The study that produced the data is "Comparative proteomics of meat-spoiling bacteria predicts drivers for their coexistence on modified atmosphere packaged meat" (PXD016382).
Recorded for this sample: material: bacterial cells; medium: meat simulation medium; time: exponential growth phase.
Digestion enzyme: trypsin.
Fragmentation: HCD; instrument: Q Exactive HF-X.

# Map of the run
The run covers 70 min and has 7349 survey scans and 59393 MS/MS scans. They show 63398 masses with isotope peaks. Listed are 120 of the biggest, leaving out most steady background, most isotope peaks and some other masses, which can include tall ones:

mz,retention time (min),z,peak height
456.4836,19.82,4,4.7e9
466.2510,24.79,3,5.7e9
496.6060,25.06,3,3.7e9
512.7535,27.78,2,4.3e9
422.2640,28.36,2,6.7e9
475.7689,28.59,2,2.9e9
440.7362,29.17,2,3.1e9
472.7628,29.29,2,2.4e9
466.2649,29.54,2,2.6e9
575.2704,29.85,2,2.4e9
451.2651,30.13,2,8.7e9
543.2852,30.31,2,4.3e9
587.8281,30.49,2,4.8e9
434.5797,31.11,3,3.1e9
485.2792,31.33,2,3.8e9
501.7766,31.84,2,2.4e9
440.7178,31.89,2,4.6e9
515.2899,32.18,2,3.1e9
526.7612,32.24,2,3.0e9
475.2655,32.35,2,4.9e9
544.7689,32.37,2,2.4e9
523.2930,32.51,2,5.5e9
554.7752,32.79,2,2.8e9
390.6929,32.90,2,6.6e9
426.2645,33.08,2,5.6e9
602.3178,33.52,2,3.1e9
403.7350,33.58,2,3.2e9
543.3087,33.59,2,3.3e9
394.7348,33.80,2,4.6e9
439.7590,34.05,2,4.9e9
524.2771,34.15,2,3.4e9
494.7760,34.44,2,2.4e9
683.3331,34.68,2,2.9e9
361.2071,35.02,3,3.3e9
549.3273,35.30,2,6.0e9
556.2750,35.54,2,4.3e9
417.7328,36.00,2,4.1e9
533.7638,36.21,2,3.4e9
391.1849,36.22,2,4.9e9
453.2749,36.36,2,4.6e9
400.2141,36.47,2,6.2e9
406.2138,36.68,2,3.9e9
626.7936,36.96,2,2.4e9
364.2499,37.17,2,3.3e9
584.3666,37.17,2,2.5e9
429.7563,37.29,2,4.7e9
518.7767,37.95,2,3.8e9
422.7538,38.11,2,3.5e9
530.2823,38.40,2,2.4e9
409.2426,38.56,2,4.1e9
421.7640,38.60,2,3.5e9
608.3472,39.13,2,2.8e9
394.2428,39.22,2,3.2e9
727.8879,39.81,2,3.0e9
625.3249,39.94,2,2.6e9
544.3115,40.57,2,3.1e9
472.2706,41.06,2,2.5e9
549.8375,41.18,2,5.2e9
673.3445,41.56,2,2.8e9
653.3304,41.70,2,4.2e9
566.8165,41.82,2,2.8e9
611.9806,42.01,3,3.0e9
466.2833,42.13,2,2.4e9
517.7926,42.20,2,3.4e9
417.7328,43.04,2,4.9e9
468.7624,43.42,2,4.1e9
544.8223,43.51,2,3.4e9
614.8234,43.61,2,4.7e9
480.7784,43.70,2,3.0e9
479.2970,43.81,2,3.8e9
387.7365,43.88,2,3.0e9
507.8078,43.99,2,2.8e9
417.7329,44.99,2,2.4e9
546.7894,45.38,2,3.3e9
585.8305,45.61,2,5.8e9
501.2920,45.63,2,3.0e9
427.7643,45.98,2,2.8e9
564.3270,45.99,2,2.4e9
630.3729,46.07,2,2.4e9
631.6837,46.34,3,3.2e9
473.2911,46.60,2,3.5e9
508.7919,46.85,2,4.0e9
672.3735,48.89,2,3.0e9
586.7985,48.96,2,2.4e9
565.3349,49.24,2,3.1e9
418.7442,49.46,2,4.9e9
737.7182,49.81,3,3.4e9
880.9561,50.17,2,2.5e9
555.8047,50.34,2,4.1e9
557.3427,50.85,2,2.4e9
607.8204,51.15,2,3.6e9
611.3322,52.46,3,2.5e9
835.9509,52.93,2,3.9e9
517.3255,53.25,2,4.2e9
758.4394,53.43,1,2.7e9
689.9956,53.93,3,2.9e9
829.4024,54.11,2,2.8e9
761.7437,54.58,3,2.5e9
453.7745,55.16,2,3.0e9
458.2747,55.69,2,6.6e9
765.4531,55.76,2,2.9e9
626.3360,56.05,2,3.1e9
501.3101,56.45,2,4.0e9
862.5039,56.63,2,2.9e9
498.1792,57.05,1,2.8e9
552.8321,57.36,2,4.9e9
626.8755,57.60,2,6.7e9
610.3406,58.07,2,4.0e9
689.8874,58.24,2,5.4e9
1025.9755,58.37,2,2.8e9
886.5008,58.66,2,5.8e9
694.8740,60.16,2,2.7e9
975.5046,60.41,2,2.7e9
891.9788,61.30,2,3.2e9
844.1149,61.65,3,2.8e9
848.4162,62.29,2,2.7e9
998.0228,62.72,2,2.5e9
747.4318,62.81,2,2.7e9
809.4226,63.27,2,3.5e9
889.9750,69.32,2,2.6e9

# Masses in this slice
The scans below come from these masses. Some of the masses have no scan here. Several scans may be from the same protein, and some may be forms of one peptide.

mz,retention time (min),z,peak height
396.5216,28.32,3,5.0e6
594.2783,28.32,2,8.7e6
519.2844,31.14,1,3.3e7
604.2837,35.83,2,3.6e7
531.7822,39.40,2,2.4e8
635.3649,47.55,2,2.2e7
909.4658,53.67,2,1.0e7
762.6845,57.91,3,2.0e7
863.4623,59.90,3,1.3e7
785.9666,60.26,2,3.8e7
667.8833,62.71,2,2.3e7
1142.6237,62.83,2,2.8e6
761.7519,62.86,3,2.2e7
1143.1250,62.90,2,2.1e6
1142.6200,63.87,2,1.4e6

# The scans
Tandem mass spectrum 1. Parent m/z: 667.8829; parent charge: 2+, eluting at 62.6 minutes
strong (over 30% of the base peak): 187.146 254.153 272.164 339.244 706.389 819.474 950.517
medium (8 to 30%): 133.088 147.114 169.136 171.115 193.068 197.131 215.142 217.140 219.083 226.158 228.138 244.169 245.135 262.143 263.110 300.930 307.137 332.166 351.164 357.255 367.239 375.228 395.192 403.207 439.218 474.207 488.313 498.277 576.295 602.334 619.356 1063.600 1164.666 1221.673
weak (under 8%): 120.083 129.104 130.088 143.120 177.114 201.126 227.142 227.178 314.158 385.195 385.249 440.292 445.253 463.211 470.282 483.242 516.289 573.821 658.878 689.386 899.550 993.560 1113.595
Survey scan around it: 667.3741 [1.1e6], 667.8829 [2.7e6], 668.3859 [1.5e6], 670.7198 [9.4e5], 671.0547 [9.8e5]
Peptide: IGTIMLSMILDK (almost certain)
Source protein: Acetyltransferase, GNAT family (C122C_0710, A0ABP2B5Q5)
Fragment ions: 147.114 -> y1; 262.143 -> y2; 375.228 -> y3; 488.313 -> y4; 619.356 -> y5; 706.389 -> y6; 819.474 -> y7; 950.517 -> y8; 1063.600 -> y9; 1221.673 -> y11; 171.115 -> b2; 272.164 -> b3; 385.249 -> b4; 516.289 -> b5; 129.104 -> y1-H2O; 130.088 -> y1-NH3; 602.334 -> y5-NH3; 573.821 -> y10-H2O++; 254.153 -> b3-H2O; 367.239 -> b4-H2O; 498.277 -> b5-H2O; 143.120 -> a2; 244.169 -> a3; 357.255 -> a4; 658.878 -> precursor-H2O++; 187.146 -> int TI-CO; 197.131 -> int TI-H2O; 201.126 -> int LS; 215.142 -> int TI; 217.140 -> int IM-CO; 219.083 -> int SM; 227.178 -> int IL; 245.135 -> int IM; 314.158 -> int MLS-H2O; 332.166 -> int MLS; 403.207 -> int GTIM; 445.253 -> int IMLS; 463.211 -> int MLSM

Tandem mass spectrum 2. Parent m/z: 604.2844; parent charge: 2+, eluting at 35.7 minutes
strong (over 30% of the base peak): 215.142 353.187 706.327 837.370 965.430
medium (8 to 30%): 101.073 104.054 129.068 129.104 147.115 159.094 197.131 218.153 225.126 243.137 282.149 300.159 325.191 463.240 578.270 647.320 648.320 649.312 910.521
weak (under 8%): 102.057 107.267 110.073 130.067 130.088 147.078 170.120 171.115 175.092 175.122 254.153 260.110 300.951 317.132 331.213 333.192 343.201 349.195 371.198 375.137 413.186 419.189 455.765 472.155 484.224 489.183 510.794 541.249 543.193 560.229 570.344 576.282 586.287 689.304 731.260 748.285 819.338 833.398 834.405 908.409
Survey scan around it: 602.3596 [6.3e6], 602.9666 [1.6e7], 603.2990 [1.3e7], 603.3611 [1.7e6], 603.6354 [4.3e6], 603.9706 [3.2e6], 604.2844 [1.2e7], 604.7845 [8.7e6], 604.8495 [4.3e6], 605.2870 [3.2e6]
Peptide: EIGAMGADNMAK (almost certain)
Source protein: Phosphopantetheine adenylyltransferase (coaD, A0A9Q3XTX6)
Fragment ions: 147.115 -> y1; 218.153 -> y2; 349.195 -> y3; 463.240 -> y4; 578.270 -> y5; 649.312 -> y6; 706.327 -> y7; 837.370 -> y8; 419.189 -> y8++; 908.409 -> y9; 965.430 -> y10; 243.137 -> b2; 300.159 -> b3; 371.198 -> b4; 129.104 -> y1-H2O; 130.088 -> y1-NH3; 689.304 -> y7-NH3; 225.126 -> b2-H2O; 282.149 -> b3-H2O; 353.187 -> b4-H2O; 484.224 -> b5-H2O; 541.249 -> b6-H2O; 102.057 -> a1; 215.142 -> a2; 343.201 -> a4; 101.073 -> int GA-CO; 129.068 -> int GA; 171.115 -> int IG; 260.110 -> int GAM; 317.132 -> int NMA; 375.137 -> int MGAD; 104.054 -> immonium M
Probably co-isolated: KENETVATTWANESAR/3 at m/z 602.97, with 175.122 -> y1; 333.192 -> y3; 576.282 -> y5; 647.320 -> y6; 833.398 -> y7

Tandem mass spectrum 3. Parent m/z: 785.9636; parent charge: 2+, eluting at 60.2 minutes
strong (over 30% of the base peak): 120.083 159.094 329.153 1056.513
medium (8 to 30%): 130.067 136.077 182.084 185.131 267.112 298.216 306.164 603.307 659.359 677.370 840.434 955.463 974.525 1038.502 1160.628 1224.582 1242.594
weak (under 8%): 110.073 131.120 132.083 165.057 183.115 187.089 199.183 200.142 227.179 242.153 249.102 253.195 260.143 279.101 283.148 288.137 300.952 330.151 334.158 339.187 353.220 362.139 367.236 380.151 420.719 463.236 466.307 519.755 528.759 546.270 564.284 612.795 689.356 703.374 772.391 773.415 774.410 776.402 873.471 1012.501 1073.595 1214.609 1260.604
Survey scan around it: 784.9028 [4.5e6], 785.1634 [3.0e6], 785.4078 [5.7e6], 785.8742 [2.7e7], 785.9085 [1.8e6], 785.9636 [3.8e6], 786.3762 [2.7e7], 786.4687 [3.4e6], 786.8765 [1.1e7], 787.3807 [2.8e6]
Peptide: IALISVTVADLDNVK (highly likely)
Source protein: Phosphopantetheine adenylyltransferase (coaD, A0A9Q3XTX6)
Fragment ions: 703.374 -> y6; 774.410 -> y7; 873.471 -> y8; 974.525 -> y9; 1073.595 -> y10; 1160.628 -> y11; 185.131 -> b2; 298.216 -> b3
Probably co-isolated: HEPVTIYDTWFY/2 at m/z 785.87, with 182.084 -> y1; 267.112 -> b2; 329.153 -> y2; 463.236 -> b4; 564.284 -> b5; 677.370 -> b6; 840.434 -> b7; 955.463 -> b8; 1056.513 -> b9; 1242.594 -> b10

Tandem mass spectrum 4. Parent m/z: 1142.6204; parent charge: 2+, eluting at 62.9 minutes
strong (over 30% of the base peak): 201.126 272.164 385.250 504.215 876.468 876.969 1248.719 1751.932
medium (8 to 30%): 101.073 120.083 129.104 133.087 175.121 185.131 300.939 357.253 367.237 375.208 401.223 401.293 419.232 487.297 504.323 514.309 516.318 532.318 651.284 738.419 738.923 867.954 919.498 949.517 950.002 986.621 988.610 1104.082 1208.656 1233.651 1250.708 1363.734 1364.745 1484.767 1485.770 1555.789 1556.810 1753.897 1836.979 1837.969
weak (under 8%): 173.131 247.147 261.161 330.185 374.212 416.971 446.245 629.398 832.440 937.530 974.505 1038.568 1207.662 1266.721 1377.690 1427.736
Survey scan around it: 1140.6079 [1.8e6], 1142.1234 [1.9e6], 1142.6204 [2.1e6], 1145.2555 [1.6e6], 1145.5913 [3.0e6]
Peptide: SIALFPGSFDPLTNGHLDIIR isolated at M+1 (almost certain)
Source protein: Phosphopantetheine adenylyltransferase (coaD, A0A9Q3XTX6)
Fragment ions: 175.121 -> y1; 401.293 -> y3; 516.318 -> y4; 629.398 -> y5; 937.530 -> y8; 1038.568 -> y9; 1248.719 -> y11; 1363.734 -> y12; 1751.932 -> y16; 876.468 -> y16++; 950.002 -> y17++; 201.126 -> b2; 272.164 -> b3; 385.250 -> b4; 532.318 -> b5; 867.954 -> y16-NH3++; 367.237 -> b4-H2O; 514.309 -> b5-H2O; 173.131 -> a2; 357.253 -> a4; 504.323 -> a5; 185.131 -> int IA; 261.161 -> int LF; 504.215 -> int PGSFD; 120.083 -> immonium F; 876.969 -> y16++ isotope; 1364.745 -> y12 isotope

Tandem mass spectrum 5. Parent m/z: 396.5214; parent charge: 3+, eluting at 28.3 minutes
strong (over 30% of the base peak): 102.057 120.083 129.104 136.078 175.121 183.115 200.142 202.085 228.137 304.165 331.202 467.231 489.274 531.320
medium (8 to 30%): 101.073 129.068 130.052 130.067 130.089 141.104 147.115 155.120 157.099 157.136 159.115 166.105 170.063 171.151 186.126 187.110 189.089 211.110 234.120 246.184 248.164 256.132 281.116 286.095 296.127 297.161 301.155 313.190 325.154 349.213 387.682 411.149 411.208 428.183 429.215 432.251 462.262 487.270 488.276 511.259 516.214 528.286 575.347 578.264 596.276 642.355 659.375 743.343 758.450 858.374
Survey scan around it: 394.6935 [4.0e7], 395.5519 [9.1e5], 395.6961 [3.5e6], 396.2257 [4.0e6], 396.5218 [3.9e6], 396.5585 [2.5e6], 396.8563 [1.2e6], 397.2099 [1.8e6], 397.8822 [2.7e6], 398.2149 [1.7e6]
Peptide: NSKDFEYER (almost certain)
Source protein: Phosphopantetheine adenylyltransferase (coaD, A0A9Q3XTX6)
Fragment ions: 175.121 -> y1; 304.165 -> y2; 467.231 -> y3; 234.120 -> y3++; 596.276 -> y4; 743.343 -> y5; 858.374 -> y6; 202.085 -> b2; 578.264 -> y4-H2O; 428.183 -> b4-NH3; 102.057 -> immonium E; 120.083 -> immonium F; 136.078 -> immonium Y

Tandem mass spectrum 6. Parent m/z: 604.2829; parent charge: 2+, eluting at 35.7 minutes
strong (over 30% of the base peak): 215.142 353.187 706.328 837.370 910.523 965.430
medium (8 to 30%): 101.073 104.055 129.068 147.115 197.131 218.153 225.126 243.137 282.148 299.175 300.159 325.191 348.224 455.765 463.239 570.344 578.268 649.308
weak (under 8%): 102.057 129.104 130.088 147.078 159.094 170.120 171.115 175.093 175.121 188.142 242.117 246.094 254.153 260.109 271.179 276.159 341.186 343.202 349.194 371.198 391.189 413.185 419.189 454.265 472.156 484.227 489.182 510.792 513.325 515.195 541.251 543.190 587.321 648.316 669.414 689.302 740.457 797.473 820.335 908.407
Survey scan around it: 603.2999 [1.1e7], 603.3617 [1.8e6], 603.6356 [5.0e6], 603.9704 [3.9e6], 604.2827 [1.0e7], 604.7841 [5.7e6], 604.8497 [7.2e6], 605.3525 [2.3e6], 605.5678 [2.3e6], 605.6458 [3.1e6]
The same precursor as scan 2 and at about the same time. Shared peaks include that scan's y4, y5, y6, y7, y8, y8++, y9 and y10.
Peptide: EIGAMGADNMAK (almost certain)
Source protein: Phosphopantetheine adenylyltransferase (coaD, A0A9Q3XTX6)
Fragment ions: 147.115 -> y1; 218.153 -> y2; 349.194 -> y3; 463.239 -> y4; 578.268 -> y5; 649.308 -> y6; 706.328 -> y7; 837.370 -> y8; 419.189 -> y8++; 908.407 -> y9; 965.430 -> y10; 243.137 -> b2; 300.159 -> b3; 371.198 -> b4; 129.104 -> y1-H2O; 130.088 -> y1-NH3; 689.302 -> y7-NH3; 820.335 -> y8-NH3; 225.126 -> b2-H2O; 282.148 -> b3-H2O; 353.187 -> b4-H2O; 484.227 -> b5-H2O; 541.251 -> b6-H2O; 102.057 -> a1; 215.142 -> a2; 343.202 -> a4; 101.073 -> int GA-CO; 129.068 -> int GA; 171.115 -> int IG; 246.094 -> int NM; 260.109 -> int GAM; 104.055 -> immonium M

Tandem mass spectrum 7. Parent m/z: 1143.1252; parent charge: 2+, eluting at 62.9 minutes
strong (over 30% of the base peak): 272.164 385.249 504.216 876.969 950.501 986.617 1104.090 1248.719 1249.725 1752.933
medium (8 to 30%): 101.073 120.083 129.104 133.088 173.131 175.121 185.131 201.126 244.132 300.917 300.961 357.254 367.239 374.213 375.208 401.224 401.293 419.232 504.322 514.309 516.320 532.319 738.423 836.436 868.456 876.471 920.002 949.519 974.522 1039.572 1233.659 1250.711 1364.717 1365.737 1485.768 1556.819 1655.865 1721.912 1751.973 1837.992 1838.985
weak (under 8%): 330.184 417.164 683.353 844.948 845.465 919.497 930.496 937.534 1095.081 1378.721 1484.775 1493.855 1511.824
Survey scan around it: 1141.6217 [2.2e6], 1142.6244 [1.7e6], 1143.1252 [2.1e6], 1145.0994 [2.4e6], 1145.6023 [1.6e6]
Peptide: SIALFPGSFDPLTN(deam)GHLDIIR isolated at M+1 (highly likely)
Source protein: Phosphopantetheine adenylyltransferase (coaD, A0A9Q3XTX6)
Fragment ions: 175.121 -> y1; 401.293 -> y3; 516.320 -> y4; 1039.572 -> y9; 1364.717 -> y12; 1655.865 -> y15; 1752.933 -> y16; 876.969 -> y16++; 950.501 -> y17++; 201.126 -> b2; 272.164 -> b3; 385.249 -> b4; 532.319 -> b5; 868.456 -> y16-NH3++; 367.239 -> b4-H2O; 514.309 -> b5-H2O; 173.131 -> a2; 357.254 -> a4; 504.322 -> a5; 504.216 -> int PGSFD; 120.083 -> immonium F

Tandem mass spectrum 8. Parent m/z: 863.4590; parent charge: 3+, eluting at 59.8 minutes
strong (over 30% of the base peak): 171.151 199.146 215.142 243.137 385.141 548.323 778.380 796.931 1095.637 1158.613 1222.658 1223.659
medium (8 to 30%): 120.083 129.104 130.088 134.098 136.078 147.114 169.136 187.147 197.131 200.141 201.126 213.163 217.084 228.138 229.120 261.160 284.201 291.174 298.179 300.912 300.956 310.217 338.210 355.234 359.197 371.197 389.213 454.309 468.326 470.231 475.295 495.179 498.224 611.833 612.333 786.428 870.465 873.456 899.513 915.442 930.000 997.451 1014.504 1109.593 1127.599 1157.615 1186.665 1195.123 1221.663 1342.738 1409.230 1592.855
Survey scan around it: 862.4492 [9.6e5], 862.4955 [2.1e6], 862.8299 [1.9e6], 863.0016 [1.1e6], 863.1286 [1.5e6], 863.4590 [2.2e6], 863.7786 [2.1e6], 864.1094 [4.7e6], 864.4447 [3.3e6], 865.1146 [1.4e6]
Peptide: VVGDGSTIIYVQDLLVHPEYQNK isolated at M+1 (almost certain)
Source protein: Acetyltransferase, GNAT family (C122C_0710, A0ABP2B5Q5)
Fragment ions: 147.114 -> y1; 261.160 -> y2; 778.380 -> y6; 915.442 -> y7; 1014.504 -> y8; 1127.599 -> y9; 873.456 -> y14++; 930.000 -> y15++; 1195.123 -> y21++; 199.146 -> b2; 371.197 -> b4; 129.104 -> y1-H2O; 130.088 -> y1-NH3; 1109.593 -> y9-H2O; 1223.659 -> y10-NH3; 612.333 -> y10-NH3++; 171.151 -> a2; 359.197 -> int GSTI; 136.078 -> immonium Y

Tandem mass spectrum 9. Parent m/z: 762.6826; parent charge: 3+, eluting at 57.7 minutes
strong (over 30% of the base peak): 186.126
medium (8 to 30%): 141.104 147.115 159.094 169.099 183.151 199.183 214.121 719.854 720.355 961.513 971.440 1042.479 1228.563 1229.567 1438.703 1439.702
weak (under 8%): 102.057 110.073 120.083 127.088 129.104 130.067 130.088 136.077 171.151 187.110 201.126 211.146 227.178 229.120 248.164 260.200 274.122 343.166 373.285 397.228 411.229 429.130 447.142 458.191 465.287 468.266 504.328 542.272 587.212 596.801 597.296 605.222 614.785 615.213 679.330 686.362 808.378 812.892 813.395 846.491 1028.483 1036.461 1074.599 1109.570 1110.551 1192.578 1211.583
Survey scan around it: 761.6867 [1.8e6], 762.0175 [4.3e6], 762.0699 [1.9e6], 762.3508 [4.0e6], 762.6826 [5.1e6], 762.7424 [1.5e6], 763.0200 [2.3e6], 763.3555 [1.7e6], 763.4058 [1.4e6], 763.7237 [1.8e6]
Peptide: none found

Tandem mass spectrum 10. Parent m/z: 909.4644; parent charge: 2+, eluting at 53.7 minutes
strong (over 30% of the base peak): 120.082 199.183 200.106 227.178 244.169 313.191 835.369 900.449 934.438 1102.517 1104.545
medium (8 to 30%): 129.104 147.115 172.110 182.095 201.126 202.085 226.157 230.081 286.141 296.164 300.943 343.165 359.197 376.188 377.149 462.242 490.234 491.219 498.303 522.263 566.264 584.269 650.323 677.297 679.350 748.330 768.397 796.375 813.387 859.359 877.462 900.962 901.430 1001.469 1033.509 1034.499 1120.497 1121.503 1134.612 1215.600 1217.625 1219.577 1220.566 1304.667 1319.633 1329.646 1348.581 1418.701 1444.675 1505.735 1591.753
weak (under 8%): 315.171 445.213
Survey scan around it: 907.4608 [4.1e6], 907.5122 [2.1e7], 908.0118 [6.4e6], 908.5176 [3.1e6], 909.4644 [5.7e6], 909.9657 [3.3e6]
Peptide: QAISNSLAVVSAWDNDK (almost certain)
Source protein: Acetyltransferase, GNAT family (C122C_0710, A0ABP2B5Q5)
Fragment ions: 147.115 -> y1; 376.188 -> y3; 491.219 -> y4; 677.297 -> y5; 748.330 -> y6; 835.369 -> y7; 934.438 -> y8; 1033.509 -> y9; 1104.545 -> y10; 1217.625 -> y11; 1304.667 -> y12; 1418.701 -> y13; 1505.735 -> y14; 200.106 -> b2; 313.191 -> b3; 129.104 -> y1-H2O; 182.095 -> b2-H2O; 296.164 -> b3-NH3; 584.269 -> b6-NH3; 768.397 -> b8-NH3; 172.110 -> a2; 900.962 -> precursor-NH3++; 315.171 -> int ISN
Probably co-isolated: GLDIVVVTTAQNDEEGR/2 at m/z 908.47, with 286.141 -> b3; 490.234 -> y4; 1120.497 -> y10; 1219.577 -> y11

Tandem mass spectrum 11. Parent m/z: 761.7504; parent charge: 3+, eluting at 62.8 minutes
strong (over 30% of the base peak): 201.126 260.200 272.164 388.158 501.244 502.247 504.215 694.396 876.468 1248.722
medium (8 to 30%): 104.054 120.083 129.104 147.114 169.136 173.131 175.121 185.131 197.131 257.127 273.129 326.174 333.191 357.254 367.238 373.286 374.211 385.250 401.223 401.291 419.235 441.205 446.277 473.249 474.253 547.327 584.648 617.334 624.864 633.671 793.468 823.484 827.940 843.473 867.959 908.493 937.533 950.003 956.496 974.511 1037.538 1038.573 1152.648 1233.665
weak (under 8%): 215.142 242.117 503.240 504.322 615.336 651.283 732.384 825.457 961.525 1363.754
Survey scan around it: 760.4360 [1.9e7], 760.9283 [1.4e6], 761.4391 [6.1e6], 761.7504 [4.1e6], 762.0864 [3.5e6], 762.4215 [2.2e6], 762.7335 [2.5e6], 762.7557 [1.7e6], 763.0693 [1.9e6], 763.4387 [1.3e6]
Peptide: SIALFPGSFDPLTNGHLDIIR (almost certain)
Source protein: Phosphopantetheine adenylyltransferase (coaD, A0A9Q3XTX6)
Fragment ions: 175.121 -> y1; 401.291 -> y3; 823.484 -> y7; 937.533 -> y8; 1038.573 -> y9; 1248.722 -> y11; 624.864 -> y11++; 1363.754 -> y12; 827.940 -> y15++; 876.468 -> y16++; 950.003 -> y17++; 201.126 -> b2; 272.164 -> b3; 385.250 -> b4; 867.959 -> y16-NH3++; 367.238 -> b4-H2O; 173.131 -> a2; 357.254 -> a4; 242.117 -> int PGS; 326.174 -> int DPL; 473.249 -> int FDPL; 504.215 -> int PGSFD; 120.083 -> immonium F

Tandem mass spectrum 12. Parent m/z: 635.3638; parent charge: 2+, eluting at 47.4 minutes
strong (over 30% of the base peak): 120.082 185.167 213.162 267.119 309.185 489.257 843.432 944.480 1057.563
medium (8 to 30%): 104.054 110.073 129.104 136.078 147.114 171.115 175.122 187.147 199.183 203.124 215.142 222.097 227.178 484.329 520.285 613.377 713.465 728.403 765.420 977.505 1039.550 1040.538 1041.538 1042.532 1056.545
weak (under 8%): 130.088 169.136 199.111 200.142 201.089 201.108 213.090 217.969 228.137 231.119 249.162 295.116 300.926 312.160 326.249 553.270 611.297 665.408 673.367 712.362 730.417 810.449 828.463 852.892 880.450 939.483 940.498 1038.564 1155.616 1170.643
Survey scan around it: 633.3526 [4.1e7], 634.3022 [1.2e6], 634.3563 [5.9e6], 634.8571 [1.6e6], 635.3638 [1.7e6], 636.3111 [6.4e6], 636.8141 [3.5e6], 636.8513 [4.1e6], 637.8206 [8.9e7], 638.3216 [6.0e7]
Peptide: VLLTDDEPIVR (almost certain)
Source protein: Acetyltransferase, GNAT family (C122C_0710, A0ABP2B5Q5)
Fragment ions: 175.122 -> y1; 484.329 -> y4; 613.377 -> y5; 728.403 -> y6; 843.432 -> y7; 944.480 -> y8; 1057.563 -> y9; 1170.643 -> y10; 213.162 -> b2; 326.249 -> b3; 1039.550 -> y9-H2O; 1040.538 -> y9-NH3; 520.285 -> y9-H2O++; 185.167 -> a2

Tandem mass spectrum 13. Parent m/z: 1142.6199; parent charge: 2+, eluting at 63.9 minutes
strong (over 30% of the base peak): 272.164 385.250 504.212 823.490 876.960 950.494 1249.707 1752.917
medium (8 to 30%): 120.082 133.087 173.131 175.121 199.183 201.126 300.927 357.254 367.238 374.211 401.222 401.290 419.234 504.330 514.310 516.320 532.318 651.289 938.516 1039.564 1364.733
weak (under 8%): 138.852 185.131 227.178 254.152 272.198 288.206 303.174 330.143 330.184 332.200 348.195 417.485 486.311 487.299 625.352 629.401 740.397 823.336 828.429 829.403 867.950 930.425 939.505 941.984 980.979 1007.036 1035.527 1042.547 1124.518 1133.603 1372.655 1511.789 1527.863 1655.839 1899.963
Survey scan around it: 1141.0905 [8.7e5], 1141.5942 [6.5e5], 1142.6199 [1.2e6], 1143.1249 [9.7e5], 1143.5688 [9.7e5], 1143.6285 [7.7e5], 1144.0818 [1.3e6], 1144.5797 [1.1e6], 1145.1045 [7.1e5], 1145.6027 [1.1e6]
Compared with scan 11, this peptide measures about 1.00 Da heavier. Recurring here: scan 11's b2, b3, b4, y1, y3 and y7. Moved by the same mass, divided by the ion's charge: that scan's y8 to 938.516, y9 to 1039.564, y11 to 1249.707, y11++ to 625.352, y12 to 1364.733.
Peptide: SIALFPGSFDPLTN(deam)GHLDIIR (almost certain)
Source protein: Phosphopantetheine adenylyltransferase (coaD, A0A9Q3XTX6)
Fragment ions: 175.121 -> y1; 288.206 -> y2; 401.290 -> y3; 516.320 -> y4; 629.401 -> y5; 823.490 -> y7; 938.516 -> y8; 1039.564 -> y9; 1249.707 -> y11; 625.352 -> y11++; 1364.733 -> y12; 1511.789 -> y13; 828.429 -> y15++; 1752.917 -> y16; 876.960 -> y16++; 1899.963 -> y17; 950.494 -> y17++; 1007.036 -> y18++; 1042.547 -> y19++; 201.126 -> b2; 272.164 -> b3; 385.250 -> b4; 532.318 -> b5; 1035.527 -> b10; 1655.839 -> b16; 867.950 -> y16-H2O++; 941.984 -> y17-NH3++; 254.152 -> b3-H2O; 367.238 -> b4-H2O; 514.310 -> b5-H2O; 173.131 -> a2; 357.254 -> a4; 1133.603 -> precursor-H2O++; 185.131 -> int IA; 199.183 -> int II-CO; 227.178 -> int II; 332.200 -> int ALF; 504.212 -> int PGSFD; 120.082 -> immonium F

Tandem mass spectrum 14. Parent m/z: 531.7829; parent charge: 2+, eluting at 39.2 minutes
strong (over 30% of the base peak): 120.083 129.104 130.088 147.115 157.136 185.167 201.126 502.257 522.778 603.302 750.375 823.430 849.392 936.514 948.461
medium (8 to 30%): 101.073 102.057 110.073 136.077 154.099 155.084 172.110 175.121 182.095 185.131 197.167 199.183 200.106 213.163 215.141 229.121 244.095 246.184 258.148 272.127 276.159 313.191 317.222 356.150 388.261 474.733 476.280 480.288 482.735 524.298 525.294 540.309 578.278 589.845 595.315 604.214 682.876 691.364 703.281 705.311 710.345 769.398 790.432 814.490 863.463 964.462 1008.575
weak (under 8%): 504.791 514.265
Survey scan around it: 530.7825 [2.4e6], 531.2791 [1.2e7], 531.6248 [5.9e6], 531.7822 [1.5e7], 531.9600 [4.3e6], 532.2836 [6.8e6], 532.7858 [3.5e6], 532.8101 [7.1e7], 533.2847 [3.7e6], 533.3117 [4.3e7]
Peptide: QALFTPEEK (almost certain)
Source protein: Phosphopantetheine adenylyltransferase (coaD, A0A9Q3XTX6)
Fragment ions: 147.115 -> y1; 276.159 -> y2; 502.257 -> y4; 603.302 -> y5; 750.375 -> y6; 863.463 -> y7; 200.106 -> b2; 313.191 -> b3; 129.104 -> y1-H2O; 130.088 -> y1-NH3; 258.148 -> y2-H2O; 182.095 -> b2-H2O; 769.398 -> b7-H2O; 101.073 -> a1; 172.110 -> a2; 522.778 -> precursor-H2O++; 356.150 -> int PEE; 102.057 -> immonium E; 120.083 -> immonium F

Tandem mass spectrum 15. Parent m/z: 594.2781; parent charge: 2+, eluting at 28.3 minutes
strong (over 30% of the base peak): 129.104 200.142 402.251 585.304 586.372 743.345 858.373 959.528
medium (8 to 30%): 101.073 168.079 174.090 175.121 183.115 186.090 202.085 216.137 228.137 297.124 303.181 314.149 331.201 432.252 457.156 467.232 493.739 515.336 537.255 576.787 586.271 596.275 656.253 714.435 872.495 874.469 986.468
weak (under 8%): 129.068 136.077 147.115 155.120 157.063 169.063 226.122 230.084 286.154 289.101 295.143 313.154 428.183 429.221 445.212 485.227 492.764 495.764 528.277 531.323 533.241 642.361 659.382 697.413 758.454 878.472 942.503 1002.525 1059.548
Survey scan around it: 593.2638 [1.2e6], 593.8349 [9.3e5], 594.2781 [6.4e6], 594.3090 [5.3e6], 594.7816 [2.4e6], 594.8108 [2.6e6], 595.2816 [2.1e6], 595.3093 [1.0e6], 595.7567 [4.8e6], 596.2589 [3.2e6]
The same neutral mass as scan 5, in a different charge state and at about the same time. Recurring here: that scan's b2, y1, y3, y4, y5 and y6.
Peptide: NSKDFEYER (almost certain)
Source protein: Phosphopantetheine adenylyltransferase (coaD, A0A9Q3XTX6)
Fragment ions: 175.121 -> y1; 467.232 -> y3; 596.275 -> y4; 743.345 -> y5; 858.373 -> y6; 986.468 -> y7; 493.739 -> y7++; 537.255 -> y8++; 202.085 -> b2; 445.212 -> b4; 286.154 -> y2-H2O; 485.227 -> y7-NH3++; 313.154 -> b3-NH3; 428.183 -> b4-NH3; 174.090 -> a2; 136.077 -> immonium Y

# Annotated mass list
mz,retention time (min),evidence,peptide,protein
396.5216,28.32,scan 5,NSKDFEYER,coaD
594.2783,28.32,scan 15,NSKDFEYER,coaD
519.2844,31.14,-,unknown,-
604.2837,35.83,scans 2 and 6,EIGAMGADNMAK,coaD
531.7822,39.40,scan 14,QALFTPEEK,coaD
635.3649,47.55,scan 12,VLLTDDEPIVR,"Acetyltransferase, GNAT family (A0ABP2B5Q5)"
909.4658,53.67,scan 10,QAISNSLAVVSAWDNDK,"Acetyltransferase, GNAT family (A0ABP2B5Q5)"
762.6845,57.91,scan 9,unknown,-
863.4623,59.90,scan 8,VVGDGSTIIYVQDLLVHPEYQNK isolated at M+1,"Acetyltransferase, GNAT family (A0ABP2B5Q5)"
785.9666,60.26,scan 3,IALISVTVADLDNVK,coaD
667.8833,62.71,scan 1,IGTIMLSMILDK,"Acetyltransferase, GNAT family (A0ABP2B5Q5)"
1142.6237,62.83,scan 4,SIALFPGSFDPLTNGHLDIIR isolated at M+1,coaD
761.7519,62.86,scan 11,SIALFPGSFDPLTNGHLDIIR,coaD
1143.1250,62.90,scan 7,SIALFPGSFDPLTN(deam)GHLDIIR isolated at M+1,coaD
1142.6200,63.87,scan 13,SIALFPGSFDPLTN(deam)GHLDIIR,coaD

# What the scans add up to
- Scans 1, 8, 10 and 12: 4 peptides of Acetyltransferase, GNAT family (C122C_0710, A0ABP2B5Q5). These scans cover residues 36-52, 59-81, 83-94 and 102-112 of its 135 residues.
- Scans 2, 3, 4, 5, 6, 7, 11, 13, 14 and 15: 5 peptides of Phosphopantetheine adenylyltransferase (coaD, A0A9Q3XTX6). These scans cover residues 2-22, 42-65, 91-99 and 132-143 of its 158 residues.